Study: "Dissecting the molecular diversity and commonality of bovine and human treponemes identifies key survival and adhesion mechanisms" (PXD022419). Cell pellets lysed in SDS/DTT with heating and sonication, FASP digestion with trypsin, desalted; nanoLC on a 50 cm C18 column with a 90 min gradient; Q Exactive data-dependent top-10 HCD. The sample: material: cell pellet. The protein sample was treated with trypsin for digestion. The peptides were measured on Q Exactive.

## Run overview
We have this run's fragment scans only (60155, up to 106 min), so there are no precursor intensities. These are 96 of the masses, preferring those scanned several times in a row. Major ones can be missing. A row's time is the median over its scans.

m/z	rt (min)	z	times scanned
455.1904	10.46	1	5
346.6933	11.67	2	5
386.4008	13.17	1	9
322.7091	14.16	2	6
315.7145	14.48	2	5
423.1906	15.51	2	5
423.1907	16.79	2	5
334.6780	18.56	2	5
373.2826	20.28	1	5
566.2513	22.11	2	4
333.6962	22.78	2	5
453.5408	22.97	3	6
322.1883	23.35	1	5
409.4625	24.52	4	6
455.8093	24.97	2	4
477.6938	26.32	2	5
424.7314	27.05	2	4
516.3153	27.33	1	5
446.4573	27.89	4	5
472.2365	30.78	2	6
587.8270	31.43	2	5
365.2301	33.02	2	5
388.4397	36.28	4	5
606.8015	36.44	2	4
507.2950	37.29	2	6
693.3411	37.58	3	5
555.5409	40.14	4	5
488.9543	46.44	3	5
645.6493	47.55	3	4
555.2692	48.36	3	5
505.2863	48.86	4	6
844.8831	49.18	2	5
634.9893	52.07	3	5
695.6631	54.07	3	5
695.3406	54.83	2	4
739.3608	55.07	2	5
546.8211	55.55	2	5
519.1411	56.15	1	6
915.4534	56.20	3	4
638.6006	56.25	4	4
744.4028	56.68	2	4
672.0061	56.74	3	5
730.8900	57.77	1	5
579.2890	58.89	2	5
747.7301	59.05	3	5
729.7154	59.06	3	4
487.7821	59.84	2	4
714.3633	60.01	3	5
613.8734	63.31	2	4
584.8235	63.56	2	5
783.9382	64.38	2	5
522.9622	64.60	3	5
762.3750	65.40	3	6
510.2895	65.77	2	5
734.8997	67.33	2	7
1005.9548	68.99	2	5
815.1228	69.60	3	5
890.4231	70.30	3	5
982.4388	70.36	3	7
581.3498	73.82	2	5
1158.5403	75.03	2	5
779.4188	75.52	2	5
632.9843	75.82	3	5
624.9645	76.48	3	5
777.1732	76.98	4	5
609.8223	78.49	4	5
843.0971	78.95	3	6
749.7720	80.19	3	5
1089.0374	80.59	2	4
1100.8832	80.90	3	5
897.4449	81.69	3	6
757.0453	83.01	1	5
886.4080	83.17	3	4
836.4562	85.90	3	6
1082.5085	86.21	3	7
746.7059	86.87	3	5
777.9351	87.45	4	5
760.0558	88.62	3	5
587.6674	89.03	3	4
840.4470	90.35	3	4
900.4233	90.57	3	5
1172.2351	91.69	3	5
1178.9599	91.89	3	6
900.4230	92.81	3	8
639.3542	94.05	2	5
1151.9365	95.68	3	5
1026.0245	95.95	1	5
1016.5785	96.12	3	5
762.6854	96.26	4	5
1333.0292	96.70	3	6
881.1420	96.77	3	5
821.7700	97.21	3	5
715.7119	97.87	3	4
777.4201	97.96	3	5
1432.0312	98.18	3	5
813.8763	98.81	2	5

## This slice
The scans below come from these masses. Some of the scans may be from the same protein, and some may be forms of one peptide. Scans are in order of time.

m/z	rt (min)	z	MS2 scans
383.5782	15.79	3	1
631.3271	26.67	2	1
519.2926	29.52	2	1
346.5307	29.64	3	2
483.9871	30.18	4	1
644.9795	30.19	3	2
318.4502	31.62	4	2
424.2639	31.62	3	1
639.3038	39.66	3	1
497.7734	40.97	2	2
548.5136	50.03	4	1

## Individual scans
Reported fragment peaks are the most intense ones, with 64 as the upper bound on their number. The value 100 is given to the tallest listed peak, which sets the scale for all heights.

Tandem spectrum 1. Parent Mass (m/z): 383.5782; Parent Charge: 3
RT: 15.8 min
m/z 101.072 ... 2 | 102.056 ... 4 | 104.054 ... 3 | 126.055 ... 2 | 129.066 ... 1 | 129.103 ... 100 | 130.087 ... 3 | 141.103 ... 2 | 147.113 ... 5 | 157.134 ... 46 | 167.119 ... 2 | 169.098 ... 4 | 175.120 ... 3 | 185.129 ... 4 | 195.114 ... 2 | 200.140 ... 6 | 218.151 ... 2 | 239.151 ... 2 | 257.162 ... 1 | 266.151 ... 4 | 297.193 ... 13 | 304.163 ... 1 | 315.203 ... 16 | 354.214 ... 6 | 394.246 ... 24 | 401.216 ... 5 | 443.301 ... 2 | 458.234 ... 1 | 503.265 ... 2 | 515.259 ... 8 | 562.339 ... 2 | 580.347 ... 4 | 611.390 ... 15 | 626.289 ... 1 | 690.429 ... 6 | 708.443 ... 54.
Fragment matches: y1 (147.113), y2 (218.151), y3 (315.203), y4 (443.301), y6 (611.390), y7 (708.443), b2 (185.129), y1-H2O (129.103), y1-NH3 (130.087), y3-H2O (297.193), b2-H2O (167.119), a2 (157.134), int(GA-CO) (101.072), int(GA) (129.066), int(PA-CO) (141.103), int(PA) (169.098), int(PP) (195.114), int(GAK) (257.162), int(PPA) (266.151), int(GAKP) (354.214), int(AKPP) (394.246), int(PPAKPA) (562.339)
Assignment: AIGAKPPAKPAK
Probability correct: 99%
From: Aldehyde-alcohol dehydrogenase (adhE, A0A0B7H3C5, Treponema phagedenis)
Probable second peptide in the scan: KAATMEGGPER (3+, m/z 382.86): y1 (175.120), b2 (200.140), y2 (304.163), y3 (401.216), y4 (458.234), b5 (503.265), y5 (515.259)

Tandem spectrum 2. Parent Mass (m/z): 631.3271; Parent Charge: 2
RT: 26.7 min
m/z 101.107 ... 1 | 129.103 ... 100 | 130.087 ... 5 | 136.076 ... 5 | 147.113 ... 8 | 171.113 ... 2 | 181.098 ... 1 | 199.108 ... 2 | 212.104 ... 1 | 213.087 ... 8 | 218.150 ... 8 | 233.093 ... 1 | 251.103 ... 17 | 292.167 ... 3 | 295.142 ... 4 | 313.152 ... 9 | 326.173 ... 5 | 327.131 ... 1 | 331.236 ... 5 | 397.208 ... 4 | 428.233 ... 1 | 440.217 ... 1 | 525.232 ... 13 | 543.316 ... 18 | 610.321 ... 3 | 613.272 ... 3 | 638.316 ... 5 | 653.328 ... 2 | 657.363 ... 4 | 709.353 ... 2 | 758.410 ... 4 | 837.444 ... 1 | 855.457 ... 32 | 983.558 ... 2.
Fragment matches: y1 (147.113), y2 (218.150), y3 (331.236), y5 (543.316), y6 (657.363), y7 (758.410), y8 (855.457), y8++ (428.233), y9 (983.558), y1-H2O (129.103), y1-NH3 (130.087), y8-H2O (837.444), a2 (251.103), int(PTN-H2O) (295.142), int(PTN) (313.152), int(PDI) (326.173), int(NPD) (327.131), int(PDIA) (397.208), int(NPDI) (440.217), int(PTNPD) (525.232), int(PTNPDI) (638.316), imm(K) (101.107), imm(Y) (136.076)
Assignment: DYKPTNPDIAK
Probability correct: 99%
From: Aldehyde-alcohol dehydrogenase (adhE, A0A0B7H3C5, Treponema phagedenis)

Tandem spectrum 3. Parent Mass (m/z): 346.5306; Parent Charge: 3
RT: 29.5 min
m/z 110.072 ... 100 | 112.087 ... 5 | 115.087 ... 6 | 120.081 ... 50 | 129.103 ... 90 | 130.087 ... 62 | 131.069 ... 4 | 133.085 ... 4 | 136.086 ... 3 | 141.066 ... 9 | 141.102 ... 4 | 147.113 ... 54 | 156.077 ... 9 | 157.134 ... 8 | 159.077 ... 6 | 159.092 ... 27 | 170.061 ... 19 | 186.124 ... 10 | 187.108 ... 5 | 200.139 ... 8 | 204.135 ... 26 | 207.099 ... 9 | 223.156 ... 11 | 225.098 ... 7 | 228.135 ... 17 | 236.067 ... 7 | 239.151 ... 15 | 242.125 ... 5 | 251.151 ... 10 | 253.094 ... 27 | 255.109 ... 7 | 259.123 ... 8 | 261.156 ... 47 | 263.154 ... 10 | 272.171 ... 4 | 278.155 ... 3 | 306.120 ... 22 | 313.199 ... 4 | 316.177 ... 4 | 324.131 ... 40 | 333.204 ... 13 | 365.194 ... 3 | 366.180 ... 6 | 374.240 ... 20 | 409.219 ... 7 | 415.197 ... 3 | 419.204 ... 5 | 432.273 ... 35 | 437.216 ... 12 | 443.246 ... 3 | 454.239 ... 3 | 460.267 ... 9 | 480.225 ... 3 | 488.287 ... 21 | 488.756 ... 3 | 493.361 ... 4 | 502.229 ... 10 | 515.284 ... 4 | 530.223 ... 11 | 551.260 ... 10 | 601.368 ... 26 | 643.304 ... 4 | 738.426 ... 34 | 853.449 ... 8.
Fragment matches: y1 (147.113), y2 (204.135), y3 (261.156), y4 (374.240), y5 (488.287), y6 (601.368), y7 (738.426), y8 (853.449), b4 (437.216), y1-H2O (129.103), y1-NH3 (130.087), y2-H2O (186.124), y2-NH3 (187.108), y9-NH3++ (454.239), b4-H2O (419.204), a2 (157.134), a4 (409.219), int(LN-CO) (200.139), int(HL-CO) (223.156), int(DH-CO) (225.098), int(LN) (228.135), int(HL) (251.151), int(DH) (253.094), int(ADH) (324.131), int(HLN) (365.194), int(DHL) (366.180), imm(H) (110.072)
Assignment: IADHLNLGGK
Probability correct: 99%
From: Aldehyde-alcohol dehydrogenase (adhE, A0A0B7H3C5, Treponema phagedenis)

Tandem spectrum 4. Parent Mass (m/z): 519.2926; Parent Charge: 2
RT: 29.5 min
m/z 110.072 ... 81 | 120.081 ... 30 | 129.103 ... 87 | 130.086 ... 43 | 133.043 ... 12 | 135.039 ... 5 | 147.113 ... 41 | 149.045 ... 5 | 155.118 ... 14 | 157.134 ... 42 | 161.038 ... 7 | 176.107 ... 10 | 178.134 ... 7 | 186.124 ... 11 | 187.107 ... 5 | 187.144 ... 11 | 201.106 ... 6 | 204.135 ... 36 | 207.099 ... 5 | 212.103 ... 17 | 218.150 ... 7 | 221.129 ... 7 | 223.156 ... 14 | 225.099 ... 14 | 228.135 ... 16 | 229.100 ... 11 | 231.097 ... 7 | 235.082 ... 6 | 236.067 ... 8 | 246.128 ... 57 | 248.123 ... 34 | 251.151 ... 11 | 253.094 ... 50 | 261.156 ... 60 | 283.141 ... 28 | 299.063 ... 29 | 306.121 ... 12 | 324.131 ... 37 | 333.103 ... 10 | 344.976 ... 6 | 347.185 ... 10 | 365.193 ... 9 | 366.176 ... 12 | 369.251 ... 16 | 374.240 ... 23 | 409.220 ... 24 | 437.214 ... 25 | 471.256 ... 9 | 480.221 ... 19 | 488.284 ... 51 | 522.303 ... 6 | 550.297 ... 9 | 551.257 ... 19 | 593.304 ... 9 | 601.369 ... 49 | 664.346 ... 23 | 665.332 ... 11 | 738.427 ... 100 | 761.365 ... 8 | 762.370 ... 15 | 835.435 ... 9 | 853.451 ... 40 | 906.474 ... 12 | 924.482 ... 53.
The same neutral mass as scan 3, at another charge and at about the same time. Shared peaks include scan 3's y1, y2, y3, y4, y5, y6, y7 and y8.
Fragment matches: y1 (147.113), y2 (204.135), y3 (261.156), y4 (374.240), y5 (488.284), y6 (601.369), y7 (738.427), y8 (853.451), y9 (924.482), b4 (437.214), b5 (550.297), b6 (664.346), y1-H2O (129.103), y1-NH3 (130.086), y2-H2O (186.124), y2-NH3 (187.107), y5-NH3 (471.256), y8-H2O (835.435), y9-H2O (906.474), a2 (157.134), a4 (409.220), a5 (522.303), int(HL-CO) (223.156), int(DH-CO) (225.099), int(LN) (228.135), int(HL) (251.151), int(DH) (253.094), int(ADH) (324.131), int(HLN) (365.193), int(DHL) (366.176), int(DHLN) (480.221), imm(H) (110.072)
Assignment: IADHLNLGGK
Probability correct: 99%
From: Aldehyde-alcohol dehydrogenase (adhE, A0A0B7H3C5, Treponema phagedenis)

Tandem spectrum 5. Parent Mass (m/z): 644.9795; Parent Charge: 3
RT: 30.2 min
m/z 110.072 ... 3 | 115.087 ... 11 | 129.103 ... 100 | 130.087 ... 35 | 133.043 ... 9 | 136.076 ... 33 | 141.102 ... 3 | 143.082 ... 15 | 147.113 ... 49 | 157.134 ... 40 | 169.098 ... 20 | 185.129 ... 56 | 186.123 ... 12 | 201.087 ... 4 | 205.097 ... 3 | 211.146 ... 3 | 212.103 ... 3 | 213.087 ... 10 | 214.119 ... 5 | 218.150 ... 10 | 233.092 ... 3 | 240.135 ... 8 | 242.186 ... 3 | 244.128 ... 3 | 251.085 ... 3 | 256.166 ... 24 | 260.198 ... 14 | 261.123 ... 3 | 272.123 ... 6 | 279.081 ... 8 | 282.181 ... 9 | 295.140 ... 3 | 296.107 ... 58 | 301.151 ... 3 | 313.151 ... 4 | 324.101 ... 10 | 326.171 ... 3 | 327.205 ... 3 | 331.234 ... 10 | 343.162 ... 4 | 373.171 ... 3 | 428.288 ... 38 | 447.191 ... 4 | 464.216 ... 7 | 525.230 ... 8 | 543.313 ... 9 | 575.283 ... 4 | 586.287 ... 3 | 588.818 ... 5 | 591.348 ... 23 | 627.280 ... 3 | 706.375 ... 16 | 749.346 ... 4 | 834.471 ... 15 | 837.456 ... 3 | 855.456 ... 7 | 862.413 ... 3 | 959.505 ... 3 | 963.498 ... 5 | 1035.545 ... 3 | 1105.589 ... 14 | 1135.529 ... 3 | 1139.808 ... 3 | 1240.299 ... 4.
Relative to scan 2, this peptide measures about 671.28 Da heavier. Recurring here: scan 2's y1, y2, y3, y5 and y8.
Fragment matches: y1 (147.113), y2 (218.150), y3 (331.234), y5 (543.313), y8 (855.456), b2 (324.101), y1-H2O (129.103), y1-NH3 (130.087), a1 (133.043), a2 (296.107), int(PTN-H2O) (295.140), int(GKD) (301.151), int(PTN) (313.151), int(PDI) (326.171), int(YGKD) (464.216), int(PTNPD) (525.230), imm(Y) (136.076)
Assignment: C[+57.0215]YYGKDYKPTNPDIAK
Probability correct: 90%
From: Aldehyde-alcohol dehydrogenase (adhE, A0A0B7H3C5, Treponema phagedenis)
Probable second peptide in the scan: IAAAEKDYPALK (2+, m/z 645.36): b2 (185.129), b3 (256.166), y2 (260.198), b4 (327.205), y4 (428.288), y5 (591.348), y6 (706.375), y7 (834.471), y10 (1105.589)

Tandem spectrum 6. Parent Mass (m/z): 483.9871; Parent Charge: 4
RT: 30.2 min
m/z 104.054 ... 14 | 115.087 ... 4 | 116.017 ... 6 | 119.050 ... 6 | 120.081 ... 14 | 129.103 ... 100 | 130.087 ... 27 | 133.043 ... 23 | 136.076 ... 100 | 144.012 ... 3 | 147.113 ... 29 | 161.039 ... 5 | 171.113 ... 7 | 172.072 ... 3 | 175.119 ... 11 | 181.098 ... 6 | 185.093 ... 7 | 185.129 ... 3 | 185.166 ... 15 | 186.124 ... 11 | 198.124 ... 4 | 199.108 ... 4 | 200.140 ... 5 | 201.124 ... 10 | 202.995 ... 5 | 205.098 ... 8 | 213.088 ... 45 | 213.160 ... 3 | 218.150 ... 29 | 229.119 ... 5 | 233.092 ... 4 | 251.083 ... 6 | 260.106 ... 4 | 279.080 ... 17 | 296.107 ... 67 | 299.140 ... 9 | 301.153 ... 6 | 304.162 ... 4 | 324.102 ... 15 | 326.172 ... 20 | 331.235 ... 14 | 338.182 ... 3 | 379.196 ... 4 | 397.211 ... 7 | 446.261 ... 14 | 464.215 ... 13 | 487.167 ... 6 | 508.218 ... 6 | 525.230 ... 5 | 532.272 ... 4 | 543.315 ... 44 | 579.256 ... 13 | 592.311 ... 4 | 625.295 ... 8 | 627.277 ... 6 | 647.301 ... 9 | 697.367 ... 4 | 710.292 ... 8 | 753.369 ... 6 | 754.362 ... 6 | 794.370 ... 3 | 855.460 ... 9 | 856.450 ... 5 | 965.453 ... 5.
The same neutral mass as scan 5, in a different charge state and at about the same time. Recurring here: that scan's b2, y1, y2, y3, y5 and y8.
Fragment matches: y1 (147.113), y2 (218.150), y3 (331.235), y4 (446.261), y5 (543.315), y8 (855.460), b2 (324.102), b3 (487.167), y1-H2O (129.103), y1-NH3 (130.087), y2-H2O (200.140), y2-NH3 (201.124), b9-H2O++ (579.256), a1 (133.043), a2 (296.107), int(PT-CO) (171.113), int(PT-H2O) (181.098), int(PD-CO) (185.093), int(IA) (185.129), int(GK) (186.124), int(PT) (199.108), int(PD) (213.088), int(DI) (229.119), int(GKD) (301.153), int(PDI) (326.172), int(PDIA) (397.211), int(YGKD) (464.215), int(PTNPD) (525.230), imm(Y) (136.076)
Assignment: C[+57.0215]YYGKDYKPTNPDIAK
Probability correct: 99%
From: Aldehyde-alcohol dehydrogenase (adhE, A0A0B7H3C5, Treponema phagedenis)

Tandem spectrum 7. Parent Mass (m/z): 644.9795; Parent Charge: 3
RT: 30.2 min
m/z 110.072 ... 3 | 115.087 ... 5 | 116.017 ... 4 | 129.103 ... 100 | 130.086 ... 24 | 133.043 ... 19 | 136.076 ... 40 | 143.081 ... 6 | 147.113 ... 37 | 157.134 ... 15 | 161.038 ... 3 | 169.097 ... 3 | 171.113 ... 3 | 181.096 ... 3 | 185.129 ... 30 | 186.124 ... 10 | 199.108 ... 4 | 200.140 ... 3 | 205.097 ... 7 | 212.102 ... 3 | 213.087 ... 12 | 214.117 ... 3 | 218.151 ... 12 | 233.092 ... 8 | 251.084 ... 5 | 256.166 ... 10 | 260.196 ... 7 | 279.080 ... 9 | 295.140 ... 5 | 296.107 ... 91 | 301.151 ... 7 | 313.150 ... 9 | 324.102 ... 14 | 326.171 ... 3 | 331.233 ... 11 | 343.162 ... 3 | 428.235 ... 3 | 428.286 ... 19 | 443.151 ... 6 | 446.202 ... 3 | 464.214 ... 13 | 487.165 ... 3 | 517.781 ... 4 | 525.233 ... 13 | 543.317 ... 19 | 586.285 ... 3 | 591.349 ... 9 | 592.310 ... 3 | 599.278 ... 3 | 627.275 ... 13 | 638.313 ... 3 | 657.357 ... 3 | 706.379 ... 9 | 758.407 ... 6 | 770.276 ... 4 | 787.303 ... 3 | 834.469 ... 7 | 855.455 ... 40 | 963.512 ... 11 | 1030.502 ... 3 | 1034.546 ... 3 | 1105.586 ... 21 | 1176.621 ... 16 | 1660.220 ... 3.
Same precursor as scan 5 and at about the same time. Shared peaks include scan 5's b2, y1, y2, y3, y5 and y8.
Fragment matches: y1 (147.113), y2 (218.151), y3 (331.233), y5 (543.317), y6 (657.357), y7 (758.407), y8 (855.455), y8++ (428.235), b2 (324.102), b3 (487.165), b6 (787.303), y1-H2O (129.103), y1-NH3 (130.086), y2-H2O (200.140), b6-NH3 (770.276), a1 (133.043), a2 (296.107), int(PT-CO) (171.113), int(PT-H2O) (181.096), int(GK) (186.124), int(PT) (199.108), int(NP) (212.102), int(PD) (213.087), int(PTN-H2O) (295.140), int(GKD) (301.151), int(PTN) (313.150), int(PDI) (326.171), int(YGKD) (464.214), int(PTNPD) (525.233), int(PTNPDI) (638.313), imm(Y) (136.076)
Assignment: C[+57.0215]YYGKDYKPTNPDIAK
Probability correct: 99%
From: Aldehyde-alcohol dehydrogenase (adhE, A0A0B7H3C5, Treponema phagedenis)
Probable second peptide in the scan: IAAAEKDYPALK (2+, m/z 645.36): b2 (185.129), b3 (256.166), y2 (260.196), y4 (428.286), y5 (591.349), y6 (706.379), y7 (834.469), y8 (963.512), y9 (1034.546), y10 (1105.586), y11 (1176.621)

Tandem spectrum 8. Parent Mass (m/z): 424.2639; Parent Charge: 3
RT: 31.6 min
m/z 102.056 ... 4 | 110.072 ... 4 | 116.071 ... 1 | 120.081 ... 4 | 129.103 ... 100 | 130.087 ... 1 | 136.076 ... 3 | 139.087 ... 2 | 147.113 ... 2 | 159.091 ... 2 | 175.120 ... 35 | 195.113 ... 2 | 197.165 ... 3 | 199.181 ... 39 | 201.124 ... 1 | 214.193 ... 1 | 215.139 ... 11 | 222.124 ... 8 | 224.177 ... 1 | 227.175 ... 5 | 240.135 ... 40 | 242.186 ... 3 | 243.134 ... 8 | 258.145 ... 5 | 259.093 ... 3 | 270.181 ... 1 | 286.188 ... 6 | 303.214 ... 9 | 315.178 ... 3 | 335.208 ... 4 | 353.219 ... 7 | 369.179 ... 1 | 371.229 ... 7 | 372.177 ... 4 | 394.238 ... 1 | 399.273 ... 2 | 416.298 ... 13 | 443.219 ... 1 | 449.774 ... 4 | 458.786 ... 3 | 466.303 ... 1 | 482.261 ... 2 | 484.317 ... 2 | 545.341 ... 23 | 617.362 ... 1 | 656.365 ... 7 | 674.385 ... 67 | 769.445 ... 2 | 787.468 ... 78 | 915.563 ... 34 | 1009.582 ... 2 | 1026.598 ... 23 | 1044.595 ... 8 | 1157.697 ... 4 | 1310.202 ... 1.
Fragment matches: y1 (175.120), y2 (303.214), y3 (416.298), y4 (545.341), y5 (674.385), y6 (787.468), y6++ (394.238), y7 (915.563), y9 (1157.697), b2 (227.175), b4 (484.317), y2-NH3 (286.188), y3-NH3 (399.273), y7-NH3++ (449.774), y8-H2O (1026.598), b4-H2O (466.303), a2 (199.181), int(KI-CO) (214.193), int(IE-CO) (215.139), int(EK-H2O) (240.135), int(KI) (242.186), int(IE) (243.134), int(EK) (258.145), int(EE) (259.093), int(IEK-H2O) (353.219), int(IEK) (371.229), int(IEE) (372.177), imm(E) (102.056)
Assignment: LIEKIEEIKR
Probability correct: 99%
From: Aldehyde-alcohol dehydrogenase (adhE, A0A0B7H3C5, Treponema phagedenis)

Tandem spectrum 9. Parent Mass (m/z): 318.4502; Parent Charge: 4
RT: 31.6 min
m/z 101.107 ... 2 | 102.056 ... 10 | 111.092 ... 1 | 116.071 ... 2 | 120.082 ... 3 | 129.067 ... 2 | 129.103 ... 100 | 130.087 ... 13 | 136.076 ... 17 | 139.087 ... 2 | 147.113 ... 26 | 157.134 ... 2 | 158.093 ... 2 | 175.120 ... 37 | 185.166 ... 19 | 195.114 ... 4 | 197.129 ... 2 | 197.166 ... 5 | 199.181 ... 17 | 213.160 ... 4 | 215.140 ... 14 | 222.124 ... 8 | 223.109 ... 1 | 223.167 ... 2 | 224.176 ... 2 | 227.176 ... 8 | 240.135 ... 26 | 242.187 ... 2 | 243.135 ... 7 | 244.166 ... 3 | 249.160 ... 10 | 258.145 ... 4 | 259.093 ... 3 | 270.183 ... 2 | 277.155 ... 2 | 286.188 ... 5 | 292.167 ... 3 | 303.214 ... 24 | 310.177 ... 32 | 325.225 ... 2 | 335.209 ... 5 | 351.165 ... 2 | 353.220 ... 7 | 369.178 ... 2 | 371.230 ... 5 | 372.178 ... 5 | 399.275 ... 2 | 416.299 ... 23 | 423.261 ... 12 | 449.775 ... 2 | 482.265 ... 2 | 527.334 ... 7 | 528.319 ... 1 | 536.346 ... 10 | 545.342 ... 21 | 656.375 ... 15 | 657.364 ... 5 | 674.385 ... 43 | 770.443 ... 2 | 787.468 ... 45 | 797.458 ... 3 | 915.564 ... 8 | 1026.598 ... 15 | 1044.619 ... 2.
Same neutral mass as scan 8, at another charge and at about the same time. The peaks in common include scan 8's b2, y1, y2, y3, y4, y5, y6 and y7.
Fragment matches: y1 (175.120), y2 (303.214), y3 (416.299), y4 (545.342), y5 (674.385), y6 (787.468), y7 (915.564), b2 (227.176), y1-NH3 (158.093), y2-NH3 (286.188), y3-NH3 (399.275), y4-H2O (527.334), y4-NH3 (528.319), y5-H2O (656.375), y5-NH3 (657.364), y6-NH3 (770.443), y7-NH3++ (449.775), y8-H2O (1026.598), a2 (199.181), int(IE-CO) (215.140), int(EK-H2O) (240.135), int(KI) (242.187), int(IE) (243.135), int(EK) (258.145), int(EE) (259.093), int(IEK-H2O) (353.220), int(IEK) (371.230), int(IEE) (372.178), imm(K) (101.107), imm(E) (102.056)
Assignment: LIEKIEEIKR
Probability correct: 99%
From: Aldehyde-alcohol dehydrogenase (adhE, A0A0B7H3C5, Treponema phagedenis)

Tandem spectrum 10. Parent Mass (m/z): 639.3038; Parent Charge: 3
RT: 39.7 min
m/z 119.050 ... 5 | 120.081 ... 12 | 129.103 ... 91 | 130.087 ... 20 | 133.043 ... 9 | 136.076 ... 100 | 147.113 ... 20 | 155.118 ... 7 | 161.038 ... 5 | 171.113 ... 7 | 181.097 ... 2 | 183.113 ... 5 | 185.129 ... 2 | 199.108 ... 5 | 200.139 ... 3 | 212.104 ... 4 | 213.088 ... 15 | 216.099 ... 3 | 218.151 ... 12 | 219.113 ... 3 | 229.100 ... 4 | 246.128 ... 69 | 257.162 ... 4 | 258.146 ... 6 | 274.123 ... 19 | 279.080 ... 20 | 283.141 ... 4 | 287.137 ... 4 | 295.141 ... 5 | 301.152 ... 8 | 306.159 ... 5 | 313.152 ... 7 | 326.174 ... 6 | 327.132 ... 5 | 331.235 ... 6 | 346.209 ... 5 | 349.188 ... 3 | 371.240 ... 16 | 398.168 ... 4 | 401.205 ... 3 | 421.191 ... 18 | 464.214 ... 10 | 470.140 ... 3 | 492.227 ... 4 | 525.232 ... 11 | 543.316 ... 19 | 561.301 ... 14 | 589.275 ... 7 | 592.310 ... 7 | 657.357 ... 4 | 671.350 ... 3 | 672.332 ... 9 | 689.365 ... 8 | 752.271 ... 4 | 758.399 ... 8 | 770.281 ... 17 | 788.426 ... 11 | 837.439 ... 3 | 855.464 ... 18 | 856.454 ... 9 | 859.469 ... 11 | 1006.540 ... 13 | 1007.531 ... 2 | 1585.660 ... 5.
Compared with scan 5, the neutral mass is about 17.03 Da lighter. The peaks in common include scan 5's y1, y2, y3, y5 and y8.
Fragment matches: y1 (147.113), y2 (218.151), y3 (331.235), y5 (543.316), y6 (657.357), y7 (758.399), y8 (855.464), b3 (470.140), b6 (770.281), b13 (1585.660), y1-H2O (129.103), y1-NH3 (130.087), y2-H2O (200.139), y8-H2O (837.439), b6-H2O (752.271), a2 (279.080), int(PTN-H2O) (295.141), int(GKD) (301.152), int(PTN) (313.152), int(PDI) (326.174), int(NPD) (327.132), int(YGK) (349.188), int(YGKD) (464.214), int(PTNPD) (525.232), imm(Y) (136.076)
Assignment: C[+39.9949]YYGKDYKPTNPDIAK
Probability correct: 70%
Close rivals: none of these (30%)
From: Aldehyde-alcohol dehydrogenase (adhE, A0A0B7H3C5, Treponema phagedenis), if the peptide is right

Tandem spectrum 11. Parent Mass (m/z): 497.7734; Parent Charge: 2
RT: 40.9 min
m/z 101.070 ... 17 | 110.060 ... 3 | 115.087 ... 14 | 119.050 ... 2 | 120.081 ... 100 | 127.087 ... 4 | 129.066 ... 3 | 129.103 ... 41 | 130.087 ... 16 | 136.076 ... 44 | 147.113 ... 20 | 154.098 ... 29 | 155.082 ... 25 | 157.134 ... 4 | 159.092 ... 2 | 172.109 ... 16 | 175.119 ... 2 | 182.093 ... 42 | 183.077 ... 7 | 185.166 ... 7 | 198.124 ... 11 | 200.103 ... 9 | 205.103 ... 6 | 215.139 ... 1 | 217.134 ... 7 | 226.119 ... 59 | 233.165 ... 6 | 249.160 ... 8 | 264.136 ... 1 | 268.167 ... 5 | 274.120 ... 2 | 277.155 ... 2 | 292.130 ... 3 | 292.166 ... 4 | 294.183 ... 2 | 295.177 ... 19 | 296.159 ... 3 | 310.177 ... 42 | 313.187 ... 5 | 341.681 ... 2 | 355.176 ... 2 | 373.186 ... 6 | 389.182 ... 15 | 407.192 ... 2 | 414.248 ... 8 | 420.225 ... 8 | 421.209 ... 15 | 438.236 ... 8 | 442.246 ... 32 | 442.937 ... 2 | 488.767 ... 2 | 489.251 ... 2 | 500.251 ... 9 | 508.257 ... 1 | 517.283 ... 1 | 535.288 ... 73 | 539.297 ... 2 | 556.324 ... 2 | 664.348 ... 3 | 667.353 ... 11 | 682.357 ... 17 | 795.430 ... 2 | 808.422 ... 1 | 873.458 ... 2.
Fragment matches: y1 (147.113), y2 (310.177), y3 (438.236), y4 (535.288), y5 (682.357), y5++ (341.681), b2 (200.103), b3 (313.187), y1-H2O (129.103), y1-NH3 (130.087), y2-H2O (292.166), y3-H2O (420.225), y3-NH3 (421.209), b2-H2O (182.093), b2-NH3 (183.077), b3-H2O (295.177), b3-NH3 (296.159), b4-H2O (442.246), b5-H2O (539.297), b6-H2O (667.353), a1 (101.070), a2 (172.109), precursor-H2O++ (488.767), int(PQ-CO) (198.124), int(PQ) (226.119), int(QY-CO) (264.136), int(QY) (292.130), int(FPQ) (373.186), int(PQY) (389.182), imm(F) (120.081), imm(Y) (136.076)
Assignment: QAIFPQYK
Probability correct: 99%
From: Aldehyde-alcohol dehydrogenase (adhE, A0A0B7H3C5, Treponema phagedenis)

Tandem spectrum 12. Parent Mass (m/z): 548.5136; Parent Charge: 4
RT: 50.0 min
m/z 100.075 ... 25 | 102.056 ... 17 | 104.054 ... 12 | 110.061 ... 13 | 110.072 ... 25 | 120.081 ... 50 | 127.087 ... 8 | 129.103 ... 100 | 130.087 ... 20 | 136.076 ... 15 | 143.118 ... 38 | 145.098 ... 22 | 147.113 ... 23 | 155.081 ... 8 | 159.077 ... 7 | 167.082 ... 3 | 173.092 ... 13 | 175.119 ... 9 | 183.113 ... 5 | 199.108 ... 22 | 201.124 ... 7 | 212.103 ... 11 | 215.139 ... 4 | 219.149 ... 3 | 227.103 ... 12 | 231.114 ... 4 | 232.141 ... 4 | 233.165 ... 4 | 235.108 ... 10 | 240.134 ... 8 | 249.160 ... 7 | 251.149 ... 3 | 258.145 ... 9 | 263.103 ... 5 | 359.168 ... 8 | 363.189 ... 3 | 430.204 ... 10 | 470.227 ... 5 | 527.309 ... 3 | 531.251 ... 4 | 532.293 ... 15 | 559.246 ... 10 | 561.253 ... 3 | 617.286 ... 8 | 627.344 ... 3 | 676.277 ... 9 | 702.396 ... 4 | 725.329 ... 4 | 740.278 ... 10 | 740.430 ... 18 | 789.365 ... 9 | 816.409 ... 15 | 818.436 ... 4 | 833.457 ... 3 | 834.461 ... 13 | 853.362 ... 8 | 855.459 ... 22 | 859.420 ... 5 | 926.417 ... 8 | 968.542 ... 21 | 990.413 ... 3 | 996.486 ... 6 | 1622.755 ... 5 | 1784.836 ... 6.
Fragment matches: y1 (147.113), y3 (363.189), y6 (740.278), y7 (853.362), y8 (990.413), b2 (173.092), y1-H2O (129.103), y1-NH3 (130.087), y2-H2O (258.145), y5-CH4SO (561.253), y6-CH4SO (676.277), y7-CH4SO (789.365), y8-CH4SO (926.417), y15-CH4SO (1784.836), b2-H2O (155.081), b3-H2O (212.103), a2 (145.098), int(PEKD) (470.227), imm(E) (102.056), imm(M) (104.054), imm(H) (110.072), imm(F) (120.081)
Assignment: ATGIPEKDFLEHLDDM[+15.9949]SEK
Probability correct: 90%
From: Aldehyde-alcohol dehydrogenase (adhE, A0A0B7H3C5, Treponema phagedenis)

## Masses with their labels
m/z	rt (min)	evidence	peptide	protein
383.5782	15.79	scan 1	AIGAKPPAKPAK	adhE
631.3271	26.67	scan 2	DYKPTNPDIAK	adhE
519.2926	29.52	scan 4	IADHLNLGGK	adhE
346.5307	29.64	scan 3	IADHLNLGGK	adhE
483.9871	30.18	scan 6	C[+57.0215]YYGKDYKPTNPDIAK	adhE
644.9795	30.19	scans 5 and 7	C[+57.0215]YYGKDYKPTNPDIAK	adhE
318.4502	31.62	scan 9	LIEKIEEIKR	adhE
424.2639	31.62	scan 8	LIEKIEEIKR	adhE
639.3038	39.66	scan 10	C[+39.9949]YYGKDYKPTNPDIAK (uncertain)	adhE, if the peptide is right
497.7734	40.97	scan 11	QAIFPQYK	adhE
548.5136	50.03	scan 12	ATGIPEKDFLEHLDDM[+15.9949]SEK	adhE

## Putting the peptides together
- Scans 1, 2, 3, 4, 5, 6, 7, 8, 9, 11 and 12: 7 peptides of Aldehyde-alcohol dehydrogenase (adhE, A0A0B7H3C5, Treponema phagedenis). These scans cover residues 757-764, 775-784, 793-802, 812-830 and 856-883 of its 884 residues. Scan 10 may belong here too.